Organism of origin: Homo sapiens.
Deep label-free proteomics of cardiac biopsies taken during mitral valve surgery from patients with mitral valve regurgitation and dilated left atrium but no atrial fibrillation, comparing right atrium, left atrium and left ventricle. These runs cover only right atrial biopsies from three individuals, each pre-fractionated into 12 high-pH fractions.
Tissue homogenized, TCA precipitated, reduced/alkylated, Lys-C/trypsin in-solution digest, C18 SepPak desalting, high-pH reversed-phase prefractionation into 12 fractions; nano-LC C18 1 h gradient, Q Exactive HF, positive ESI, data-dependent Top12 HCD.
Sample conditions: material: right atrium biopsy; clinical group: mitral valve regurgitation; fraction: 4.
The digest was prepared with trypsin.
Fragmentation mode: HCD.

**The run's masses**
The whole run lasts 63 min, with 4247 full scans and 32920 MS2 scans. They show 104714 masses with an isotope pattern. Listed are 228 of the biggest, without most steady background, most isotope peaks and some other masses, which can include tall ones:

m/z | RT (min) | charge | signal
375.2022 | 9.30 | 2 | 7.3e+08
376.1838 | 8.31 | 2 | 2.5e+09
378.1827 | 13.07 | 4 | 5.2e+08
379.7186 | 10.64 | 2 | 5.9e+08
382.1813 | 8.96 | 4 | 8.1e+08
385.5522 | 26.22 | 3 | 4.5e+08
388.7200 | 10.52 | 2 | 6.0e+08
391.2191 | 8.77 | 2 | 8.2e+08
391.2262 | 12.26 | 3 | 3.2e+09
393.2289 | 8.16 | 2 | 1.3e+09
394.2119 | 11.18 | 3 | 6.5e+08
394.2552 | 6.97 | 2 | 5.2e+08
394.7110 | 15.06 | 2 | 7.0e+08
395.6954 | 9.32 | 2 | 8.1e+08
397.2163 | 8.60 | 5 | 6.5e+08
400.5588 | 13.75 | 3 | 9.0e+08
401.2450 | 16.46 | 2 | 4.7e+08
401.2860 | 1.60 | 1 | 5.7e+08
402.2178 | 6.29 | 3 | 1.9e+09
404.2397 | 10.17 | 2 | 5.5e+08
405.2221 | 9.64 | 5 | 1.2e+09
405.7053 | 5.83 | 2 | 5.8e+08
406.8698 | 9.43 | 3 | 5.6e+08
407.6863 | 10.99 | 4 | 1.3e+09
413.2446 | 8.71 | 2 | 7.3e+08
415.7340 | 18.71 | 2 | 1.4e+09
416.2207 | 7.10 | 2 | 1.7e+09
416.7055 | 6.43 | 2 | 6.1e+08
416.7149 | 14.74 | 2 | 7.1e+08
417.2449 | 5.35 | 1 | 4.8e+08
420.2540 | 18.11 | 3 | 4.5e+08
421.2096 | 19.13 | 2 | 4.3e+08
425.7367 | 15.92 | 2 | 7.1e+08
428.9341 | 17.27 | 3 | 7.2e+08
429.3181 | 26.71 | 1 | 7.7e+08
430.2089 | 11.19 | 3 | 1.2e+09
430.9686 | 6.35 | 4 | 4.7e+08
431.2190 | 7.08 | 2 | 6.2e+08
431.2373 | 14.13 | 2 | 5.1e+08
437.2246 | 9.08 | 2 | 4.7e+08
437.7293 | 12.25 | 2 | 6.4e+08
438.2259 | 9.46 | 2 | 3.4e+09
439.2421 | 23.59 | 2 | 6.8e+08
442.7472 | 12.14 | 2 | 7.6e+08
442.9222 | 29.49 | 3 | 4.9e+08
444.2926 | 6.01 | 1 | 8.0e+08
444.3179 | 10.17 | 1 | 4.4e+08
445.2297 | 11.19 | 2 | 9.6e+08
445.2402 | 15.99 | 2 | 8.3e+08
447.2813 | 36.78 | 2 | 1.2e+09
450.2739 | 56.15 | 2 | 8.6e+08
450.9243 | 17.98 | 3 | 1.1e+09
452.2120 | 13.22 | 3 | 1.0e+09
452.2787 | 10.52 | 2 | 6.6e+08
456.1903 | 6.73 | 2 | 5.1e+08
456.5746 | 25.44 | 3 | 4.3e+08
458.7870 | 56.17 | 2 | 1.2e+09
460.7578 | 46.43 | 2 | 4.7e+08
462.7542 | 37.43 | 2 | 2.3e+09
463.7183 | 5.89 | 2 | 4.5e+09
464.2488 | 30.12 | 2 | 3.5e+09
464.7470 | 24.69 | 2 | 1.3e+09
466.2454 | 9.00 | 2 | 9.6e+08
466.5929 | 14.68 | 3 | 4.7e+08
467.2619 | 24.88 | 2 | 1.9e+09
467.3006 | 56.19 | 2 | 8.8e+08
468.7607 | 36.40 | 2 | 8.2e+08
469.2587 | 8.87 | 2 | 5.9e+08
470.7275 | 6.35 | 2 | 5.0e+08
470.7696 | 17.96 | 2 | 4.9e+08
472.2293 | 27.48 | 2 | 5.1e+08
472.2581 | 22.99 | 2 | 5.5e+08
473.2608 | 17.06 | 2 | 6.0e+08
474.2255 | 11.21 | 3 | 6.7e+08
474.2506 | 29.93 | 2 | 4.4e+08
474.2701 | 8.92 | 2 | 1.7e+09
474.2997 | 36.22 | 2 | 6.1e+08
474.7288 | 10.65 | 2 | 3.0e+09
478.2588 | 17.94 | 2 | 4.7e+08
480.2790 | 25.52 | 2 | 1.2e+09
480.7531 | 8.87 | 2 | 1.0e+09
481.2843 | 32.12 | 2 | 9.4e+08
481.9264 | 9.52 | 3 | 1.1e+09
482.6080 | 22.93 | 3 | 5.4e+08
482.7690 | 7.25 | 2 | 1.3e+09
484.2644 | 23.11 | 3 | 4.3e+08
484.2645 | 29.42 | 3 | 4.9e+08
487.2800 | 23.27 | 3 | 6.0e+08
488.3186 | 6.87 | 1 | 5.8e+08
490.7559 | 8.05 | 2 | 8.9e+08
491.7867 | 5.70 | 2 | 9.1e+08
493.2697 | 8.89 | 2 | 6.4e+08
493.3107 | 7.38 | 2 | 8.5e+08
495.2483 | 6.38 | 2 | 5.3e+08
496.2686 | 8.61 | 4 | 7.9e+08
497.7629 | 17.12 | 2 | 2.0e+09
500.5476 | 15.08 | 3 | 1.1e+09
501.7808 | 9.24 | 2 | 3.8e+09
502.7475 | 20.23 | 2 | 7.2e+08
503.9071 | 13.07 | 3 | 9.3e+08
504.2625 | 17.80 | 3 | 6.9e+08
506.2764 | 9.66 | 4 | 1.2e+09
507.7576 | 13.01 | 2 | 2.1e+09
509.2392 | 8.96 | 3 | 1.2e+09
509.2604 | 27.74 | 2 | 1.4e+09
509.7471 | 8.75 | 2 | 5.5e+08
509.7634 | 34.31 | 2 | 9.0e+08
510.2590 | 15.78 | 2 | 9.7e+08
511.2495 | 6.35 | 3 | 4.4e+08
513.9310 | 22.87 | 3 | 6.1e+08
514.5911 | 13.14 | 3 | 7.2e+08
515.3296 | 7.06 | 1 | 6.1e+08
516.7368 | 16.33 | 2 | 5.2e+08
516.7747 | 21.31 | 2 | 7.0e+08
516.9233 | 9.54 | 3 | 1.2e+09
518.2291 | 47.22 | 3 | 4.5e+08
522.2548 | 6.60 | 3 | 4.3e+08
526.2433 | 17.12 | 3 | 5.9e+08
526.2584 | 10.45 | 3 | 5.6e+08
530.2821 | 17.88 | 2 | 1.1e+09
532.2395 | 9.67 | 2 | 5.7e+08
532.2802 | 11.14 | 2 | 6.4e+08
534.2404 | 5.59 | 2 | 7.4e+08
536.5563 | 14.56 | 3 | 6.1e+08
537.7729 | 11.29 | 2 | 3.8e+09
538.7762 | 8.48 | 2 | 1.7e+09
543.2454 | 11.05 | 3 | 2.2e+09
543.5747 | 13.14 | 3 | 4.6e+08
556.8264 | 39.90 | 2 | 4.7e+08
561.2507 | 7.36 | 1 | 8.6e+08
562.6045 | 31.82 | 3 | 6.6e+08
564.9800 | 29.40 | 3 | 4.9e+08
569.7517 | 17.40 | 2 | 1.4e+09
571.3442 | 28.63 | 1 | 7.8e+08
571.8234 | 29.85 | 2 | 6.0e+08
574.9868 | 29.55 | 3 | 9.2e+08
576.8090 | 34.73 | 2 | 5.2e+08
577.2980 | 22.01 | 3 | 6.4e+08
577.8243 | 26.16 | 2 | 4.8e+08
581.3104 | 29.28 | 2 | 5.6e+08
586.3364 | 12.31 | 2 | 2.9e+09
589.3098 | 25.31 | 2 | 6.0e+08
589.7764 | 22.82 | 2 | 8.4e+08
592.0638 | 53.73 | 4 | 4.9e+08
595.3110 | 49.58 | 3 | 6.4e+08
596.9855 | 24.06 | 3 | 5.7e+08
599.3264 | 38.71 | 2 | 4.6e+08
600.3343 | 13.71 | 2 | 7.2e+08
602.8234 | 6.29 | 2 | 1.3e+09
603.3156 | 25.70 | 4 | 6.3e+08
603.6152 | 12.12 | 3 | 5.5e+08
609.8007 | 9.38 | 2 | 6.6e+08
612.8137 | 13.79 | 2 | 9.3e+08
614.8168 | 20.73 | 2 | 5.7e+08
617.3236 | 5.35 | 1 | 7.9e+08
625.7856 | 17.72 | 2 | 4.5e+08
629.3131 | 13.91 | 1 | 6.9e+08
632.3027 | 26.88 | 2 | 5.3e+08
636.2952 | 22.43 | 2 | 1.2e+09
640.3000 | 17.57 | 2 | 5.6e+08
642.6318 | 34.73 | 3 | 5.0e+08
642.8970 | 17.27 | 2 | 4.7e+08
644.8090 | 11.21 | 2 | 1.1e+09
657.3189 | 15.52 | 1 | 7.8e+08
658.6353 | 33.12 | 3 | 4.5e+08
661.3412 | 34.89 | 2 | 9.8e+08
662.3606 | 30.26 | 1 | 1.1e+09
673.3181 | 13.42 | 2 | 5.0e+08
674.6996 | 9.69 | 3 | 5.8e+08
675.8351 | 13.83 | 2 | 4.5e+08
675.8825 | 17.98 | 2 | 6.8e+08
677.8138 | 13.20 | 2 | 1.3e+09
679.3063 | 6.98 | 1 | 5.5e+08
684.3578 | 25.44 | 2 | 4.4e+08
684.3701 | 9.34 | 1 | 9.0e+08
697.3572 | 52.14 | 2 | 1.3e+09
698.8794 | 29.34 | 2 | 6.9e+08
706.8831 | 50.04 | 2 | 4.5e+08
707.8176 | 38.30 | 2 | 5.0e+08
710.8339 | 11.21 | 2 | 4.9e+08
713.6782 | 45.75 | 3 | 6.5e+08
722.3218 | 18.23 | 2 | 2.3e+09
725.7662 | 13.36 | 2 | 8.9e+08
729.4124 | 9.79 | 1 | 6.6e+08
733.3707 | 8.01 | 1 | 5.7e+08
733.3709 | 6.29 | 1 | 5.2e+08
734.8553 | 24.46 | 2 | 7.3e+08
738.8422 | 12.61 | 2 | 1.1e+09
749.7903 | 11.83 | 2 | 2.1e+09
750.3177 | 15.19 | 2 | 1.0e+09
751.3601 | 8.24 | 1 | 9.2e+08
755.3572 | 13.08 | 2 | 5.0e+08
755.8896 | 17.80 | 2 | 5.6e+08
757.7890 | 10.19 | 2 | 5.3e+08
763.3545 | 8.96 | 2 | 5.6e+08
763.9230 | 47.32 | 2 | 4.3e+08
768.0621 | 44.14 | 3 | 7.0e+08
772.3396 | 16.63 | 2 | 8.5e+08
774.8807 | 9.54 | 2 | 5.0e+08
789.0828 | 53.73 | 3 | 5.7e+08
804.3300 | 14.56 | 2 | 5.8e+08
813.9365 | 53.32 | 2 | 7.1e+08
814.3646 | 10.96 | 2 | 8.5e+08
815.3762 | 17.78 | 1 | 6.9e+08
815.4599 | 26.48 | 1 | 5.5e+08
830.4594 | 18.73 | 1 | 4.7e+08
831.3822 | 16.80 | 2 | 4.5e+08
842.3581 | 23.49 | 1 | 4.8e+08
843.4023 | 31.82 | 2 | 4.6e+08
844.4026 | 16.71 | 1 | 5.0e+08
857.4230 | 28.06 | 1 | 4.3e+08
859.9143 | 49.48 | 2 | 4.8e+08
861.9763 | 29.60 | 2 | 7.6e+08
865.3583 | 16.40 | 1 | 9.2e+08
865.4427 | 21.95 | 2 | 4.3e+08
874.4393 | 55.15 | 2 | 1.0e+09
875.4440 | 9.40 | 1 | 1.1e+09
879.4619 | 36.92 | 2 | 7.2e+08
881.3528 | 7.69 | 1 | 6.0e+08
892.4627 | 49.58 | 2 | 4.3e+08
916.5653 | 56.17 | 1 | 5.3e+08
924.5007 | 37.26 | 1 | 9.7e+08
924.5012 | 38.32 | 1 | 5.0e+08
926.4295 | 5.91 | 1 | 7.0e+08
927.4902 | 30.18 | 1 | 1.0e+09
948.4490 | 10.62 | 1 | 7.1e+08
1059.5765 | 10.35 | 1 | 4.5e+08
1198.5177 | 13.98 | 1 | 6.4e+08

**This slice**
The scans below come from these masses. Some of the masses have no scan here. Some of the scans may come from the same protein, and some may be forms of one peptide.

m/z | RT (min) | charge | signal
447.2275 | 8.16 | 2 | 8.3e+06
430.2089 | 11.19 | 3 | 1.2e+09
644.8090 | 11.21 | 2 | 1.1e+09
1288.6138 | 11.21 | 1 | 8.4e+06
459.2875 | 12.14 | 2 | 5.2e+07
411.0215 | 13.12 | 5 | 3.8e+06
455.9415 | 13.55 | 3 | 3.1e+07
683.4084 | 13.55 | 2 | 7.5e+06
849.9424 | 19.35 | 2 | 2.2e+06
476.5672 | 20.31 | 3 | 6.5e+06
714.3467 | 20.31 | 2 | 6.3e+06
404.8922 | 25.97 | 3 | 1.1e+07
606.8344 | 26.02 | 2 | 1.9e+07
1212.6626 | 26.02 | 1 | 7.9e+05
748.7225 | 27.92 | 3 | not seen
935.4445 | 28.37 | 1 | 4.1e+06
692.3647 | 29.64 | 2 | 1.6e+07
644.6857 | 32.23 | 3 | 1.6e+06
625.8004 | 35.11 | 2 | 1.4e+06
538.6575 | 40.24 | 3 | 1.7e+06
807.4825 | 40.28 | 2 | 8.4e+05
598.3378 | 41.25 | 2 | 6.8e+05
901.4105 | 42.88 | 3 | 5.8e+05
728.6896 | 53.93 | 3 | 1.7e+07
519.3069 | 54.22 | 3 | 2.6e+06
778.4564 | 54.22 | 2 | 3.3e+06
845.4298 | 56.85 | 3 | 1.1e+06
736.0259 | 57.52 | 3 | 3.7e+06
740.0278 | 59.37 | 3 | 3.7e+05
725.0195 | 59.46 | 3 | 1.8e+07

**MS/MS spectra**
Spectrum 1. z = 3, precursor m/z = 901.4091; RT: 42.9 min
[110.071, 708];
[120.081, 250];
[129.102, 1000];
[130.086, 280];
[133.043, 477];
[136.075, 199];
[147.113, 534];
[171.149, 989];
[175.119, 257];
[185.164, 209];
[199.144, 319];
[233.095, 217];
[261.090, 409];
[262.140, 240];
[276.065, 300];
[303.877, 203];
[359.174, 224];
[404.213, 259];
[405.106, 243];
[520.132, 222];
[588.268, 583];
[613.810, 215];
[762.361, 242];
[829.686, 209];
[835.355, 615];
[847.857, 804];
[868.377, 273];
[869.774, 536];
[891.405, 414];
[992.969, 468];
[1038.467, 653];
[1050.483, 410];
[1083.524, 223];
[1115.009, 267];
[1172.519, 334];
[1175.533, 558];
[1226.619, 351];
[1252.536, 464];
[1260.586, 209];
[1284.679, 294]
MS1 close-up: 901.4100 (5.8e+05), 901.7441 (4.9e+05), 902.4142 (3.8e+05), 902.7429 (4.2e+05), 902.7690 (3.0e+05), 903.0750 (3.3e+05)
Best candidate: VVC[+57.0215]DEN[+0.9840]GSKGYAFVHFETQEAADK [98%]
Protein: Polyadenylate-binding protein 4 (PABPC4, Q13310)
Peak identities:
- 147.113: y1
- 262.140: y2
- 404.213: y4
- 762.361: y7
- 891.405: y8
- 1038.467: y9
- 1175.533: y10
- 588.268: y10 2+
- 992.969: y18 2+
- 1050.483: y19 2+
- 1115.009: y20 2+
- 1172.519: y21 2+
- 1252.536: y22 2+
- 835.355: y22 3+
- 868.377: y23 3+
- 199.144: b2
- 359.174: b3
- 129.102: y1-H2O
- 130.086: y1-NH3
- 171.149: a2
- 276.065: C[+57.0215]D internal
- 405.106: C[+57.0215]DE internal
- 520.132: C[+57.0215]DEN[+0.9840] internal
- 110.071: immonium H
- 120.081: immonium F
- 133.043: immonium C(cam)
- 136.075: immonium Y

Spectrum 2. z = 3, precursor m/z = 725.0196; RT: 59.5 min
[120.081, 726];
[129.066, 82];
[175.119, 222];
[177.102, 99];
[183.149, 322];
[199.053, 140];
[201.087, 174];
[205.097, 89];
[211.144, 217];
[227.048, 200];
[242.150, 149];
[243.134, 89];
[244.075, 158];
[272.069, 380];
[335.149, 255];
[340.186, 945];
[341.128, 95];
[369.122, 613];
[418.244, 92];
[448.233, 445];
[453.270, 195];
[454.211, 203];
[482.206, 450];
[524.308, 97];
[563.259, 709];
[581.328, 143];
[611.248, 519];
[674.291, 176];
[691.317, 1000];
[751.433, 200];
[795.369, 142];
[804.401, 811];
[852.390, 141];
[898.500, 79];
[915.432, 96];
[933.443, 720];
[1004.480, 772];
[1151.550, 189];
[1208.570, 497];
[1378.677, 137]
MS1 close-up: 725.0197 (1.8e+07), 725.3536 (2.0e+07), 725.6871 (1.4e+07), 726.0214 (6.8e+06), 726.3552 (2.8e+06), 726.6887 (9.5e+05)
Best candidate: C[+57.0215]Q[-17.0265]PLELAGLGFAELQDLC[+57.0215]R [75%]
Protein: Troponin I, cardiac muscle (TNNI3, P19429), if the peptide is right
Peak identities:
- 175.119: y1
- 335.149: y2
- 448.233: y3
- 563.259: y4
- 691.317: y5
- 804.401: y6
- 933.443: y7
- 1004.480: y8
- 1151.550: y9
- 1208.570: y10
- 1378.677: y12
- 272.069: b2
- 369.122: b3
- 482.206: b4
- 611.248: b5
- 795.369: b7
- 852.390: b8
- 674.291: y5-NH3
- 915.432: y7-H2O
- 244.075: a2
- 341.128: a3
- 454.211: a4
- 129.066: AG internal
- 177.102: GF-CO internal
- 183.149: PL-CO internal
- 201.087: AE internal
- 205.097: GF internal
- 211.144: PL internal
- 242.150: LQ internal
- 243.134: LE internal
- 340.186: PLE internal
- 453.270: PLEL internal
- 524.308: PLELA internal
- 581.328: PLELAG internal
- 120.081: immonium F

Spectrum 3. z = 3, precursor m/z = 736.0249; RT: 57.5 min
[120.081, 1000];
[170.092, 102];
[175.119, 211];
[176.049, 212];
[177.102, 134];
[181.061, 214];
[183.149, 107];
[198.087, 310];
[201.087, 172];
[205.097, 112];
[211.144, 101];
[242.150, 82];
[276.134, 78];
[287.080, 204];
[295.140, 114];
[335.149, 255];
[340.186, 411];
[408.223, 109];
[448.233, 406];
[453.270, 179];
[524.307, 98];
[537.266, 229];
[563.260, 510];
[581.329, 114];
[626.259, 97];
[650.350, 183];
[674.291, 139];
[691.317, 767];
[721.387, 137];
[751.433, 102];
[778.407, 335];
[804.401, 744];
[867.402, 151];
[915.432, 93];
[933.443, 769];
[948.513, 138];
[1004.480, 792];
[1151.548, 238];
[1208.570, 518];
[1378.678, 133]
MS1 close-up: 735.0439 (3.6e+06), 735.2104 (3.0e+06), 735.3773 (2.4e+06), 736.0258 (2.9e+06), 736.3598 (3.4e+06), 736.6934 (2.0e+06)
Best candidate: C[+57.0215]QP[+15.9949]LELAGLGFAELQDLC[+57.0215]R [65%]
Protein: Troponin I, cardiac muscle (TNNI3, P19429), if the peptide is right
Peak identities:
- 175.119: y1
- 335.149: y2
- 448.233: y3
- 563.260: y4
- 691.317: y5
- 804.401: y6
- 933.443: y7
- 1004.480: y8
- 1151.548: y9
- 1208.570: y10
- 1378.678: y12
- 674.291: y5-NH3
- 915.432: y7-H2O
- 626.259: b5-H2O
- 867.402: b8-H2O
- 177.102: GF-CO internal
- 201.087: AE internal
- 205.097: GF internal
- 242.150: LQ internal
- 276.134: GFA internal
- 120.081: immonium F

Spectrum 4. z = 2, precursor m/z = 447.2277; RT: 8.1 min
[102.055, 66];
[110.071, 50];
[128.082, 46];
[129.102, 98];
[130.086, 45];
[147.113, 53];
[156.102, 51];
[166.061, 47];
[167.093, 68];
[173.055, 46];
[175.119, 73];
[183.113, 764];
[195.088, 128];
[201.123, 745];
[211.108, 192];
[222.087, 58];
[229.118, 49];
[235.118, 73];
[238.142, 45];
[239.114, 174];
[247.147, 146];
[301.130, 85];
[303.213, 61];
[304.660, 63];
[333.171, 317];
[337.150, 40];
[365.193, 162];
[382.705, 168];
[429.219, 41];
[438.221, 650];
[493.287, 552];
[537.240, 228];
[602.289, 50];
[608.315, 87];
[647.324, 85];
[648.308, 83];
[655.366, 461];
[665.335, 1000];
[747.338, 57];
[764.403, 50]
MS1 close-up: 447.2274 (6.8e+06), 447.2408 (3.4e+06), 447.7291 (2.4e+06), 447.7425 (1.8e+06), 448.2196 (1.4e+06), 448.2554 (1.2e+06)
Best candidate: EVGDW[+3.9949]RK [90%]
Protein: Troponin I, cardiac muscle (TNNI3, P19429) (or a close relative)
Peak identities:
- 147.113: y1
- 303.213: y2
- 493.287: y3
- 608.315: y4
- 304.660: y4 2+
- 665.335: y5
- 333.171: y5 2+
- 764.403: y6
- 382.705: y6 2+
- 229.118: b2
- 747.338: b6
- 129.102: y1-H2O
- 130.086: y1-NH3
- 647.324: y5-H2O
- 648.308: y5-NH3
- 211.108: b2-H2O
- 102.055: a1
- 201.123: a2
- 438.221: p-H2O 2+
- 173.055: GD internal

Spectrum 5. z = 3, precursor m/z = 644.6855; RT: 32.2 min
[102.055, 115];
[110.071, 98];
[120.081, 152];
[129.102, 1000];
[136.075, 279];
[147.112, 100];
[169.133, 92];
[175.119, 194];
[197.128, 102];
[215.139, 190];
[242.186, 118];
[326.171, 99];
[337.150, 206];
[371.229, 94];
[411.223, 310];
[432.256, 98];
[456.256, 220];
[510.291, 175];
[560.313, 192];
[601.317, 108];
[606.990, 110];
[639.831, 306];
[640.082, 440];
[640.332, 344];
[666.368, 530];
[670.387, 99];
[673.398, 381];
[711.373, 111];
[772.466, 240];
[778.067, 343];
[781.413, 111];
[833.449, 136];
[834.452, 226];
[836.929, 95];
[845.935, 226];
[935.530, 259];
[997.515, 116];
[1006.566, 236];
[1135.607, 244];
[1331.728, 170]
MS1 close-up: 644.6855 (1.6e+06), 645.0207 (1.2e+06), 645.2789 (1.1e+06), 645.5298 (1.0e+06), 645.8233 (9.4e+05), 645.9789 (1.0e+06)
Best candidate: LKETEPVEAYVIQKER [99%]
Protein: Microtubule-associated protein 1B (MAP1B, P46821)
Peak identities:
- 175.119: y1
- 432.256: y3
- 560.313: y4
- 673.398: y5
- 772.466: y6
- 935.530: y7
- 1006.566: y8
- 1135.607: y9
- 1331.728: y11
- 666.368: y11 2+
- 781.413: y13 2+
- 845.935: y14 2+
- 606.990: y15 3+
- 242.186: b2
- 371.229: b3
- 601.317: b5
- 997.515: b9
- 836.929: y14-H2O 2+
- 169.133: PV-CO internal
- 197.128: PV internal
- 326.171: EPV internal
- 102.055: immonium E
- 136.075: immonium Y

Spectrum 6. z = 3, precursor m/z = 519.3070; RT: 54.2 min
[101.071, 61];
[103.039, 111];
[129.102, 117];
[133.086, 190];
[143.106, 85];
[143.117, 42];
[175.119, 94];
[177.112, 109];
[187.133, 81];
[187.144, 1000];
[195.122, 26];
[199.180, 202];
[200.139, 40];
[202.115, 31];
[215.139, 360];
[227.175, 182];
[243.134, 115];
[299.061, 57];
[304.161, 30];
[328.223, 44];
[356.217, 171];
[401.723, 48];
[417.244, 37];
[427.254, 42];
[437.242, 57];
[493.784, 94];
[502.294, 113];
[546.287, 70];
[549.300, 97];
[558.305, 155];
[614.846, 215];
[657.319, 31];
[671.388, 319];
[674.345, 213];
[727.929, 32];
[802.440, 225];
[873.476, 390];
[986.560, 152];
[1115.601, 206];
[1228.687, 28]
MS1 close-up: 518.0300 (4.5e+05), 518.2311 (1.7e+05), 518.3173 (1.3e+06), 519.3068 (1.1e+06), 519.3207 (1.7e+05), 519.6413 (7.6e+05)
Best candidate: TLLLQ[+0.9840]IAKQELER [99%]
Protein: Troponin I, cardiac muscle (TNNI3, P19429)
Peak identities:
- 175.119: y1
- 304.161: y2
- 417.244: y3
- 546.287: y4
- 674.345: y5
- 802.440: y6
- 401.723: y6 2+
- 873.476: y7
- 437.242: y7 2+
- 986.560: y8
- 493.784: y8 2+
- 1115.601: y9
- 558.305: y9 2+
- 1228.687: y10
- 614.846: y10 2+
- 671.388: y11 2+
- 727.929: y12 2+
- 215.139: b2
- 328.223: b3
- 657.319: y5-NH3
- 549.300: y9-H2O 2+
- 187.144: a2
- 199.180: LL-CO internal
- 200.139: AK internal
- 227.175: LL internal
- 243.134: LQ[+0.9840] internal
- 356.217: LLQ[+0.9840] internal
- 427.254: LQ[+0.9840]IA internal
- 101.071: immonium Q

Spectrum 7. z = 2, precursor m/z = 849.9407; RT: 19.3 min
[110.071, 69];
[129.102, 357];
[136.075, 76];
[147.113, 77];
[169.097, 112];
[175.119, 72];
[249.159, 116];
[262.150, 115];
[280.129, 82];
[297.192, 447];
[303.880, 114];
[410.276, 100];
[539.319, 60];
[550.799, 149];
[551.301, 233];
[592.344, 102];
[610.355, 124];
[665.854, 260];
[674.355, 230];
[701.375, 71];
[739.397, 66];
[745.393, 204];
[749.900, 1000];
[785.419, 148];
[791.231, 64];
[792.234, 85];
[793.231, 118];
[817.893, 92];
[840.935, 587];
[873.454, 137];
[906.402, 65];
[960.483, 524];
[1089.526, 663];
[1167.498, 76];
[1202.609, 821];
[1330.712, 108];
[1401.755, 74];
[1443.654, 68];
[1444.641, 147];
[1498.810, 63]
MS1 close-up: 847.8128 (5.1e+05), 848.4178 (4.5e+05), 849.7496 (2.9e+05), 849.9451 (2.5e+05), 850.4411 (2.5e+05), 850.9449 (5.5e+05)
Best candidate: EAPAKLESQAGQQVSR [99%]
Protein: Tuberin (TSC2, P49815)
Peak identities:
- 175.119: y1
- 262.150: y2
- 674.355: y6
- 745.393: y7
- 873.454: y8
- 960.483: y9
- 1089.526: y10
- 1202.609: y11
- 1330.712: y12
- 665.854: y12 2+
- 701.375: y13 2+
- 749.900: y14 2+
- 785.419: y15 2+
- 610.355: b6
- 739.397: b7
- 280.129: b3-H2O
- 592.344: b6-H2O
- 840.935: p-H2O 2+
- 169.097: AP internal
- 297.192: PAK internal
- 410.276: PAKL internal
- 539.319: PAKLE internal

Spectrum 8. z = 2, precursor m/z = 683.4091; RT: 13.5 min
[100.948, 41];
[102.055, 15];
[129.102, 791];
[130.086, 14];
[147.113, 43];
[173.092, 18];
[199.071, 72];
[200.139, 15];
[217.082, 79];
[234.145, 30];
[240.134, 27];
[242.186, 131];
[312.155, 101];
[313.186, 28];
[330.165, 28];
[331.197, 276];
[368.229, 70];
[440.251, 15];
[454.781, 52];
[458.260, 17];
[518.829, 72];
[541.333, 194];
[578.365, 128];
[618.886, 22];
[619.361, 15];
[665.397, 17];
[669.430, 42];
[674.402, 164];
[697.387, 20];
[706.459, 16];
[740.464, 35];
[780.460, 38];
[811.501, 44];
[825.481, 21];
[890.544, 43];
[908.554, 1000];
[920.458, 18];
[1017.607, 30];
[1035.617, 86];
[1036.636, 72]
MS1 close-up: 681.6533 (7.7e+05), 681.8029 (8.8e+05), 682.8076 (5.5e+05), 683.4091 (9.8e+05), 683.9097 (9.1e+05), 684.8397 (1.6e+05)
Best candidate: ESLKPAAKPLPSK [99%]
Protein: Microtubule-associated protein 1B (MAP1B, P46821)
Peak identities:
- 147.113: y1
- 234.145: y2
- 331.197: y3
- 541.333: y5
- 669.430: y6
- 740.464: y7
- 811.501: y8
- 908.554: y9
- 454.781: y9 2+
- 518.829: y10 2+
- 618.886: y12 2+
- 217.082: b2
- 330.165: b3
- 458.260: b4
- 697.387: b7
- 825.481: b8
- 1035.617: b10
- 129.102: y1-H2O
- 130.086: y1-NH3
- 313.186: y3-H2O
- 890.544: y9-H2O
- 199.071: b2-H2O
- 312.155: b3-H2O
- 440.251: b4-H2O
- 1017.607: b10-H2O
- 102.055: a1
- 674.402: p-H2O 2+
- 200.139: AK internal
- 240.134: PAA internal
- 242.186: LK internal
- 368.229: KPAA internal
- 578.365: PAAKPL internal

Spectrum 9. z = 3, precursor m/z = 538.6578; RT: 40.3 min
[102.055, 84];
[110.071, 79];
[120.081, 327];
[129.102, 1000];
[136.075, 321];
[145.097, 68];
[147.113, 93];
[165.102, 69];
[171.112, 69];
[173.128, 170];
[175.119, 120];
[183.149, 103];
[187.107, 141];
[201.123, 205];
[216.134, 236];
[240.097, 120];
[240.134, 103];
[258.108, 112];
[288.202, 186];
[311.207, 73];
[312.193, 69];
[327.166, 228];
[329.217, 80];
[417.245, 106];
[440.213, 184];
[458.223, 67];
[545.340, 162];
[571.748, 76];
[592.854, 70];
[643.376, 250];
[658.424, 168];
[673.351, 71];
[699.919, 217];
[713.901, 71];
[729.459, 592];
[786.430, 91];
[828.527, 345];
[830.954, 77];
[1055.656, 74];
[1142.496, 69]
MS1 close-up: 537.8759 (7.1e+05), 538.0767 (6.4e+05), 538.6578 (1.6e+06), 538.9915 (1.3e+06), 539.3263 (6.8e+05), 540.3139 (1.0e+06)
Best candidate: SKLTENLVALKEIR [99%]
Protein: Cyclin-dependent kinase 18 (CDK18, Q07002) (or a close relative)
Peak identities:
- 175.119: y1
- 288.202: y2
- 417.245: y3
- 545.340: y4
- 658.424: y5
- 729.459: y6
- 828.527: y7
- 1055.656: y9
- 592.854: y10 2+
- 643.376: y11 2+
- 699.919: y12 2+
- 216.134: b2
- 329.217: b3
- 673.351: b6
- 786.430: b7
- 311.207: b3-H2O
- 312.193: b3-NH3
- 171.112: VA internal
- 458.223: LTEN internal
- 102.055: immonium E

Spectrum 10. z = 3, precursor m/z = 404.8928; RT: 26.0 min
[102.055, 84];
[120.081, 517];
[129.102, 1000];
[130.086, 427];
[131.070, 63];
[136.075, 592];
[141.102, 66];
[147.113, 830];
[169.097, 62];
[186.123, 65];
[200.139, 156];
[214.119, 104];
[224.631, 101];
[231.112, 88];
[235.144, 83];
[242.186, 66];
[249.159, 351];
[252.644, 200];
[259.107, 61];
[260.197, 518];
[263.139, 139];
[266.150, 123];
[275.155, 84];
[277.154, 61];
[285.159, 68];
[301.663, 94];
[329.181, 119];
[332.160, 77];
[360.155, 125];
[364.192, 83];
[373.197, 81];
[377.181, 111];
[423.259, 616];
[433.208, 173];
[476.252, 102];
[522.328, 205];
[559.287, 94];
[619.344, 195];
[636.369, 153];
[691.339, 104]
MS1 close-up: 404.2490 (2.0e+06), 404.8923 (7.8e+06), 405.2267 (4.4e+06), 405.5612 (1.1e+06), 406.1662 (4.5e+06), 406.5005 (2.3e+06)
Best candidate: AKEFTNVYIK [99%]
Protein: Polyadenylate-binding protein 4 (PABPC4, Q13310) (or a close relative)
Peak identities:
- 147.113: y1
- 260.197: y2
- 423.259: y3
- 522.328: y4
- 636.369: y5
- 200.139: b2
- 329.181: b3
- 476.252: b4
- 691.339: b6
- 129.102: y1-H2O
- 130.086: y1-NH3
- 242.186: y2-H2O
- 619.344: y5-NH3
- 559.287: b5-H2O
- 186.123: NV-CO internal
- 214.119: NV internal
- 235.144: VY-CO internal
- 249.159: YI-CO internal
- 263.139: VY internal
- 277.154: YI internal
- 377.181: NVY internal
- 102.055: immonium E
- 120.081: immonium F
- 136.075: immonium Y

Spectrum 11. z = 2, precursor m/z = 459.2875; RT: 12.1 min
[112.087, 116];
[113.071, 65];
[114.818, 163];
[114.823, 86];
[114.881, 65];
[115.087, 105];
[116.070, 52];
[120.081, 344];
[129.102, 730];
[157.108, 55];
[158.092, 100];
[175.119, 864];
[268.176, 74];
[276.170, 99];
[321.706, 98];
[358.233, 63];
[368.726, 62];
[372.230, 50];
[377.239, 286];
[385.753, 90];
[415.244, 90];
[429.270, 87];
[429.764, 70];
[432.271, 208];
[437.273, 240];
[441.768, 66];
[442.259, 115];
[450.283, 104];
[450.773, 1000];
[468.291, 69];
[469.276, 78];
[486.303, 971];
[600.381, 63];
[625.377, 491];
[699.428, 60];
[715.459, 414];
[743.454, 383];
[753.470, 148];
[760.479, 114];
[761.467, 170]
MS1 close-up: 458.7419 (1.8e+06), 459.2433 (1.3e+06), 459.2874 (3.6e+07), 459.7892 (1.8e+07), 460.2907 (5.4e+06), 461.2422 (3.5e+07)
Best candidate: FKRPTLR [95%]
Protein: Troponin I, cardiac muscle (TNNI3, P19429)
Peak identities:
- 175.119: y1
- 486.303: y4
- 321.706: y5 2+
- 385.753: y6 2+
- 276.170: b2
- 432.271: b3
- 743.454: b6
- 372.230: b6 2+
- 157.108: y1-H2O
- 158.092: y1-NH3
- 468.291: y4-H2O
- 469.276: y4-NH3
- 625.377: y5-NH3
- 753.470: y6-NH3
- 377.239: y6-NH3 2+
- 415.244: b3-NH3
- 715.459: a6
- 450.283: p-H2O 2+
- 450.773: p-NH3 2+
- 112.087: immonium R-NH3
- 120.081: immonium F

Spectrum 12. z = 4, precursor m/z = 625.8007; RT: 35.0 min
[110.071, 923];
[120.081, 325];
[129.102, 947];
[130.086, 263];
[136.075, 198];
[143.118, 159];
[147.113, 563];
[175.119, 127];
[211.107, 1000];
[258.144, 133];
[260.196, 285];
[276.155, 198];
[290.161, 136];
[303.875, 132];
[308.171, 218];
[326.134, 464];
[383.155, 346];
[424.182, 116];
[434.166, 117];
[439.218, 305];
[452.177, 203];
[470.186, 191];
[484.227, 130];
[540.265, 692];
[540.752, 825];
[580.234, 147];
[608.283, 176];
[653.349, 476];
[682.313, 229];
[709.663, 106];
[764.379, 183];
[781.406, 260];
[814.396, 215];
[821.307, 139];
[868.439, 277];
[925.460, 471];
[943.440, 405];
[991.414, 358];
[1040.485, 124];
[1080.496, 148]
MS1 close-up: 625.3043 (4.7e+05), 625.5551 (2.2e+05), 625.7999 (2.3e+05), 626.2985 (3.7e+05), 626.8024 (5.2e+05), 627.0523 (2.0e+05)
Best candidate: DKKVELFHYQ[+0.9840]DGAFHTEYNR with an M+2 precursor [40%]; else KKPEEEGSAHQDTAEKNASSPEK with an M+3 precursor [5%]; else DKKVELFHYQDGAFHTEYN[+0.9840]R with an M+2 precursor [5%]
Protein: Protein disulfide-isomerase A5 (PDIA5, Q14554), if the peptide is right
Peak identities for the leading candidate:
- 175.119: y1
- 682.313: y5
- 709.663: y17 3+
- 110.071: immonium H
- 120.081: immonium F
- 136.075: immonium Y

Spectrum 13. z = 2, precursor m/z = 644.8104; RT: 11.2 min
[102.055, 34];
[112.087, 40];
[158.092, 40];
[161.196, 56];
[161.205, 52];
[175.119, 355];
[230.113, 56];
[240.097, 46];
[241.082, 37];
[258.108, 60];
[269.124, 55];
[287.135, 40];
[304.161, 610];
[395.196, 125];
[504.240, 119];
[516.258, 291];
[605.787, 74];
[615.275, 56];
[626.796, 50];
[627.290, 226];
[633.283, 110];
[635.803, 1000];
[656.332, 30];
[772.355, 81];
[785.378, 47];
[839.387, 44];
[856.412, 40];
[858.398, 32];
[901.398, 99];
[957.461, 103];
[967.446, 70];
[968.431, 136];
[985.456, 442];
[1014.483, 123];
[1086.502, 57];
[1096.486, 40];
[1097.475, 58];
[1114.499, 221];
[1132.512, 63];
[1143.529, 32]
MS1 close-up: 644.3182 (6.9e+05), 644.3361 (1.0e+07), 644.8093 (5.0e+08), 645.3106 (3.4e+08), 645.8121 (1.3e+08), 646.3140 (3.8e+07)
Best candidate: QELEREAEER [99%]
Protein: Troponin I, cardiac muscle (TNNI3, P19429)
Peak identities:
- 175.119: y1
- 304.161: y2
- 504.240: y4
- 633.283: y5
- 395.196: y6 2+
- 516.258: y8 2+
- 258.108: b2
- 656.332: b5
- 785.378: b6
- 856.412: b7
- 985.456: b8
- 1114.499: b9
- 158.092: y1-NH3
- 287.135: y2-NH3
- 615.275: y5-H2O
- 772.355: y6-NH3
- 901.398: y7-NH3
- 1014.483: y8-NH3
- 1143.529: y9-NH3
- 240.097: b2-H2O
- 241.082: b2-NH3
- 839.387: b7-NH3
- 967.446: b8-H2O
- 968.431: b8-NH3
- 1096.486: b9-H2O
- 1097.475: b9-NH3
- 230.113: a2
- 957.461: a8
- 1086.502: a9
- 635.803: p-H2O 2+
- 102.055: immonium E
- 112.087: immonium R-NH3

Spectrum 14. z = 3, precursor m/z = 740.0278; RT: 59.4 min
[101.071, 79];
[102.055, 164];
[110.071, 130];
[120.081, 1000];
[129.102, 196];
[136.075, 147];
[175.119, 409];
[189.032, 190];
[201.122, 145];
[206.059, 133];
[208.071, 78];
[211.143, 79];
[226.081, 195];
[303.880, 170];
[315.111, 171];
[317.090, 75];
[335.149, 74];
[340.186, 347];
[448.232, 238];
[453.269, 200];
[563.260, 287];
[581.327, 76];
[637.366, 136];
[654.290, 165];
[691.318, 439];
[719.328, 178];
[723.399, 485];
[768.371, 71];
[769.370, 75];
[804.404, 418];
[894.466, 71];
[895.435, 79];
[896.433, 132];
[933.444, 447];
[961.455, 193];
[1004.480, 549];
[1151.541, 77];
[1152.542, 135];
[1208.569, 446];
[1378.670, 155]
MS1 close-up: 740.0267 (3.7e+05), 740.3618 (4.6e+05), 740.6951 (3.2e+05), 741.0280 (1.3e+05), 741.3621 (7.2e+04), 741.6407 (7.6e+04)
Best candidate: [+27.9949]-C[+57.0215]QPLELAGLGFAELQDLC[+57.0215]R [85%]
Protein: Troponin I, cardiac muscle (TNNI3, P19429)
Peak identities:
- 175.119: y1
- 335.149: y2
- 448.232: y3
- 563.260: y4
- 691.318: y5
- 804.404: y6
- 933.444: y7
- 1004.480: y8
- 1151.541: y9
- 1208.569: y10
- 1378.670: y12
- 189.032: b1
- 317.090: b2
- 211.143: PL internal
- 340.186: PLE internal
- 453.269: PLEL internal
- 581.327: PLELAG internal
- 101.071: immonium Q
- 102.055: immonium E
- 120.081: immonium F

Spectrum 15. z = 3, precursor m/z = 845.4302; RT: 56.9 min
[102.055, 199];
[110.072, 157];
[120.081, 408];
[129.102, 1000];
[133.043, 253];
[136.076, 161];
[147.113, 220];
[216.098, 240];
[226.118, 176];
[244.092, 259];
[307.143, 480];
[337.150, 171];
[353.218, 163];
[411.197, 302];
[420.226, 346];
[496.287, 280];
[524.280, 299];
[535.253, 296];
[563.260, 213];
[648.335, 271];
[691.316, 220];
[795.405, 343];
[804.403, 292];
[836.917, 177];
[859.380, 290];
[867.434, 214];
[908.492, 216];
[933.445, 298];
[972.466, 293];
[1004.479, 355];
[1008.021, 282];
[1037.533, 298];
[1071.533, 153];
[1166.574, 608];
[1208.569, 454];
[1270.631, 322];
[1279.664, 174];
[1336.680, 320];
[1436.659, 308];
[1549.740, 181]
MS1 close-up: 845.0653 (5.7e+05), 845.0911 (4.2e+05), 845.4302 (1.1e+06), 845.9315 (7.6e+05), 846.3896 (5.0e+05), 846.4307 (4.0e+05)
Best candidate: HYHTSAKQNKGIEELFLDLC[+57.0215]K with an M+3 precursor [95%]
Protein: Ras-related protein Rab-21 (RAB21, Q9UL25)
Peak identities:
- 147.113: y1
- 307.143: y2
- 420.226: y3
- 535.253: y4
- 648.335: y5
- 795.405: y6
- 908.492: y7
- 1037.533: y8
- 1166.574: y9
- 1279.664: y10
- 1336.680: y11
- 129.102: y1-H2O
- 102.055: immonium E
- 110.072: immonium H
- 120.081: immonium F
- 133.043: immonium C(cam)
- 136.076: immonium Y

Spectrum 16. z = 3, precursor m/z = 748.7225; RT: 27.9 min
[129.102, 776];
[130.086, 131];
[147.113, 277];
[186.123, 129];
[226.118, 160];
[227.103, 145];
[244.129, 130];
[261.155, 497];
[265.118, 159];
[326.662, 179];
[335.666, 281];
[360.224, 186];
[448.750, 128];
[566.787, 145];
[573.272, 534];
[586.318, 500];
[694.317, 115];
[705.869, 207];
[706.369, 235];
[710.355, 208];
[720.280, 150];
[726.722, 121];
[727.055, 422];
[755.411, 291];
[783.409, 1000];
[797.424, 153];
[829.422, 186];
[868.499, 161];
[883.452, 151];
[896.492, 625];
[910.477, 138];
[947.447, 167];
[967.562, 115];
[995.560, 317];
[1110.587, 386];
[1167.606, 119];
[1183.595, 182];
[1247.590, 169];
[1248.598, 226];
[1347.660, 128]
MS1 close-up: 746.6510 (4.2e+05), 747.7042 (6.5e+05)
Best candidate: no confident match

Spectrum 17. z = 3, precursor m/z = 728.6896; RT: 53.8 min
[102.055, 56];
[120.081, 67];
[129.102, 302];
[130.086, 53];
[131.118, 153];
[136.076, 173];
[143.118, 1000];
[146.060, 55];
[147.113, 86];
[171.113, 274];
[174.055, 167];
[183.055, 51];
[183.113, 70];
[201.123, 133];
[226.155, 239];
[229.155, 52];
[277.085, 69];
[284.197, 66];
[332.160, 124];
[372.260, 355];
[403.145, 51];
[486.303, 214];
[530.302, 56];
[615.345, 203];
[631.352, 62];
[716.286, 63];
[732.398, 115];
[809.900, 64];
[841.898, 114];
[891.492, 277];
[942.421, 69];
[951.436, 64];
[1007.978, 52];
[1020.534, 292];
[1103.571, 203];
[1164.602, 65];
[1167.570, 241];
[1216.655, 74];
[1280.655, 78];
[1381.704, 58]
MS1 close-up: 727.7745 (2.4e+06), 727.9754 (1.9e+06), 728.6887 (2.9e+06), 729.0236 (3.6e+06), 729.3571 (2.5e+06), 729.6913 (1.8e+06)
Best candidate: not identified

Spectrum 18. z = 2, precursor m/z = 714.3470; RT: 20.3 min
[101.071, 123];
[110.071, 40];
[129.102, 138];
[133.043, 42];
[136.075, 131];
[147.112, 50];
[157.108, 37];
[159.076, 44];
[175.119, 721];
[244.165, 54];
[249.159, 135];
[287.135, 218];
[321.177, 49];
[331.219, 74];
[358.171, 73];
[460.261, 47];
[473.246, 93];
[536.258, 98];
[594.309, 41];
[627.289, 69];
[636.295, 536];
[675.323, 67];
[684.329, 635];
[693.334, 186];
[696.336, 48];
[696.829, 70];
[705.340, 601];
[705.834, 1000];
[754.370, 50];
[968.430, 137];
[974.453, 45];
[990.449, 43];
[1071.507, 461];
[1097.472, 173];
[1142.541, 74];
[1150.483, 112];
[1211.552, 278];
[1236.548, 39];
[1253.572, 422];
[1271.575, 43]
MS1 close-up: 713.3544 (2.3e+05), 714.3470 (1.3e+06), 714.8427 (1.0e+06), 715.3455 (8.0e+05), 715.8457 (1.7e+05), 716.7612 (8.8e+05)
Best candidate: [-17.0265]-QELEREAEERR [99%]
Protein: Troponin I, cardiac muscle (TNNI3, P19429)
Peak identities:
- 175.119: y1
- 331.219: y2
- 460.261: y3
- 473.246: y7 2+
- 594.309: y9 2+
- 968.430: b8
- 1097.472: b9
- 1253.572: b10
- 627.289: b10 2+
- 157.108: y1-H2O
- 1236.548: b10-NH3
- 705.340: p-H2O 2+
- 705.834: p-NH3 2+
- 101.071: immonium Q
Likely co-fragmented peptide: TGQAPGYSYTAANK/2 at m/z 714.84, with y1 147.112, b2 159.076, b3 287.135, b4 358.171, y7 754.370, y9 974.453, y10 1071.507, y11 1142.541

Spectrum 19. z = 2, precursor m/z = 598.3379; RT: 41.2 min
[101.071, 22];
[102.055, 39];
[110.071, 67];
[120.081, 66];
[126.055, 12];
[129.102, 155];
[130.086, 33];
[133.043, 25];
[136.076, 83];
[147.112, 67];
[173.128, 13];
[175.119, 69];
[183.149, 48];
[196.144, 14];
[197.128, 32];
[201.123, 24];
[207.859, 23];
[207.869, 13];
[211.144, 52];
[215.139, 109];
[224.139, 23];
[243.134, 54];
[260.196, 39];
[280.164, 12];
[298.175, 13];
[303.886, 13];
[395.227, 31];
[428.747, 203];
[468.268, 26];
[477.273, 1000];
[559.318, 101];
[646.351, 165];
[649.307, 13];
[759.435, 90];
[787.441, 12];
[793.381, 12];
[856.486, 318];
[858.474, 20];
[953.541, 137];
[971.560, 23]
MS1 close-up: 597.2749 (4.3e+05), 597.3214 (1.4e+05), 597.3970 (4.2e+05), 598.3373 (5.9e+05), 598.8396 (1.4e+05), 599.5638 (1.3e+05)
Best candidate: ELPPLSPSLSR [99%]
Protein: Pleckstrin homology-like domain family B member 1 (PHLDB1, Q86UU1)
Peak identities:
- 175.119: y1
- 559.318: y5
- 280.164: y5 2+
- 646.351: y6
- 759.435: y7
- 856.486: y8
- 428.747: y8 2+
- 953.541: y9
- 477.273: y9 2+
- 243.134: b2
- 468.268: y9-H2O 2+
- 102.055: a1
- 215.139: a2
- 173.128: LS-CO internal
- 183.149: LP-CO internal
- 201.123: LS internal
- 211.144: LP internal
- 298.175: PLS internal
- 395.227: PPLS internal

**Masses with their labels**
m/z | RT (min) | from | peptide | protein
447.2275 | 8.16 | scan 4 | EVGDW[+3.9949]RK | TNNI3 (or a close relative)
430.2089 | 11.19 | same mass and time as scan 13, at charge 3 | QELEREAEER | TNNI3
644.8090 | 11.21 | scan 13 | QELEREAEER | TNNI3
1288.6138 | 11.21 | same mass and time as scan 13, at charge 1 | QELEREAEER | TNNI3
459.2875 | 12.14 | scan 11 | FKRPTLR | TNNI3
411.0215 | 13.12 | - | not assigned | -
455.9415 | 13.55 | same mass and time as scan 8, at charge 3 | ESLKPAAKPLPSK | MAP1B
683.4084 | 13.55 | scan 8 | ESLKPAAKPLPSK | MAP1B
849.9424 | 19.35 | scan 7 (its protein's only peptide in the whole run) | EAPAKLESQAGQQVSR | TSC2 (rests on one peptide)
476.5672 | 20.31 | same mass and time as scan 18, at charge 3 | [-17.0265]-QELEREAEERR | TNNI3
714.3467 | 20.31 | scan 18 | [-17.0265]-QELEREAEERR | TNNI3
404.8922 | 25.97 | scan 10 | AKEFTNVYIK | PABPC4 (or a close relative)
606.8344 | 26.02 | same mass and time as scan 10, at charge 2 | AKEFTNVYIK | PABPC4 (or a close relative)
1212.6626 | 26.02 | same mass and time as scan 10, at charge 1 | AKEFTNVYIK | PABPC4 (or a close relative)
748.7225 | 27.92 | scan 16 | not assigned | -
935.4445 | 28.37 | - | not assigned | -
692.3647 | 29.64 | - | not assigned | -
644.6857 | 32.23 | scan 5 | LKETEPVEAYVIQKER | MAP1B
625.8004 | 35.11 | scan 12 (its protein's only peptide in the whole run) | DKKVELFHYQ[+0.9840]DGAFHTEYNR with an M+2 precursor (only a guess) | PDIA5, if the peptide is right (rests on one peptide)
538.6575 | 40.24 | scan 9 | SKLTENLVALKEIR | CDK18 (or a close relative)
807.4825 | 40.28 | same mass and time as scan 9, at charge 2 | SKLTENLVALKEIR | CDK18 (or a close relative)
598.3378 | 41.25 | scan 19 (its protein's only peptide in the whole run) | ELPPLSPSLSR | PHLDB1 (rests on one peptide)
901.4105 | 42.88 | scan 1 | VVC[+57.0215]DEN[+0.9840]GSKGYAFVHFETQEAADK | PABPC4
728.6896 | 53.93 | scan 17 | not assigned | -
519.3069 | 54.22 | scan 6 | TLLLQ[+0.9840]IAKQELER | TNNI3
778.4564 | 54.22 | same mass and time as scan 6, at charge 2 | TLLLQ[+0.9840]IAKQELER | TNNI3
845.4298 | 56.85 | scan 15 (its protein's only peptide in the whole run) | HYHTSAKQNKGIEELFLDLC[+57.0215]K with an M+3 precursor | RAB21 (rests on one peptide)
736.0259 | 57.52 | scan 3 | C[+57.0215]QP[+15.9949]LELAGLGFAELQDLC[+57.0215]R (uncertain) | TNNI3, if the peptide is right
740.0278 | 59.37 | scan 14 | [+27.9949]-C[+57.0215]QPLELAGLGFAELQDLC[+57.0215]R | TNNI3
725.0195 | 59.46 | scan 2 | C[+57.0215]Q[-17.0265]PLELAGLGFAELQDLC[+57.0215]R (uncertain) | TNNI3, if the peptide is right

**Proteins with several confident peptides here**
- Scans 1 and 10: 2 peptides of Polyadenylate-binding protein 4 (PABPC4, Q13310). These scans cover residues 130-153 and 187-196 of its 644 residues. 1 of the peptides could also come from a close relative.
- Scans 4, 6, 11, 13, 14 and 18: 6 peptides of Troponin I, cardiac muscle (TNNI3, P19429). These scans cover residues 51-69, 80-98, 139-145 and 187-193 of its 210 residues. 1 of the peptides could also come from a close relative. Scans 2 and 3 may belong here too.
- Scans 5 and 8: 2 peptides of Microtubule-associated protein 1B (MAP1B, P46821). These scans cover residues 543-555 and 867-882 of its 2468 residues.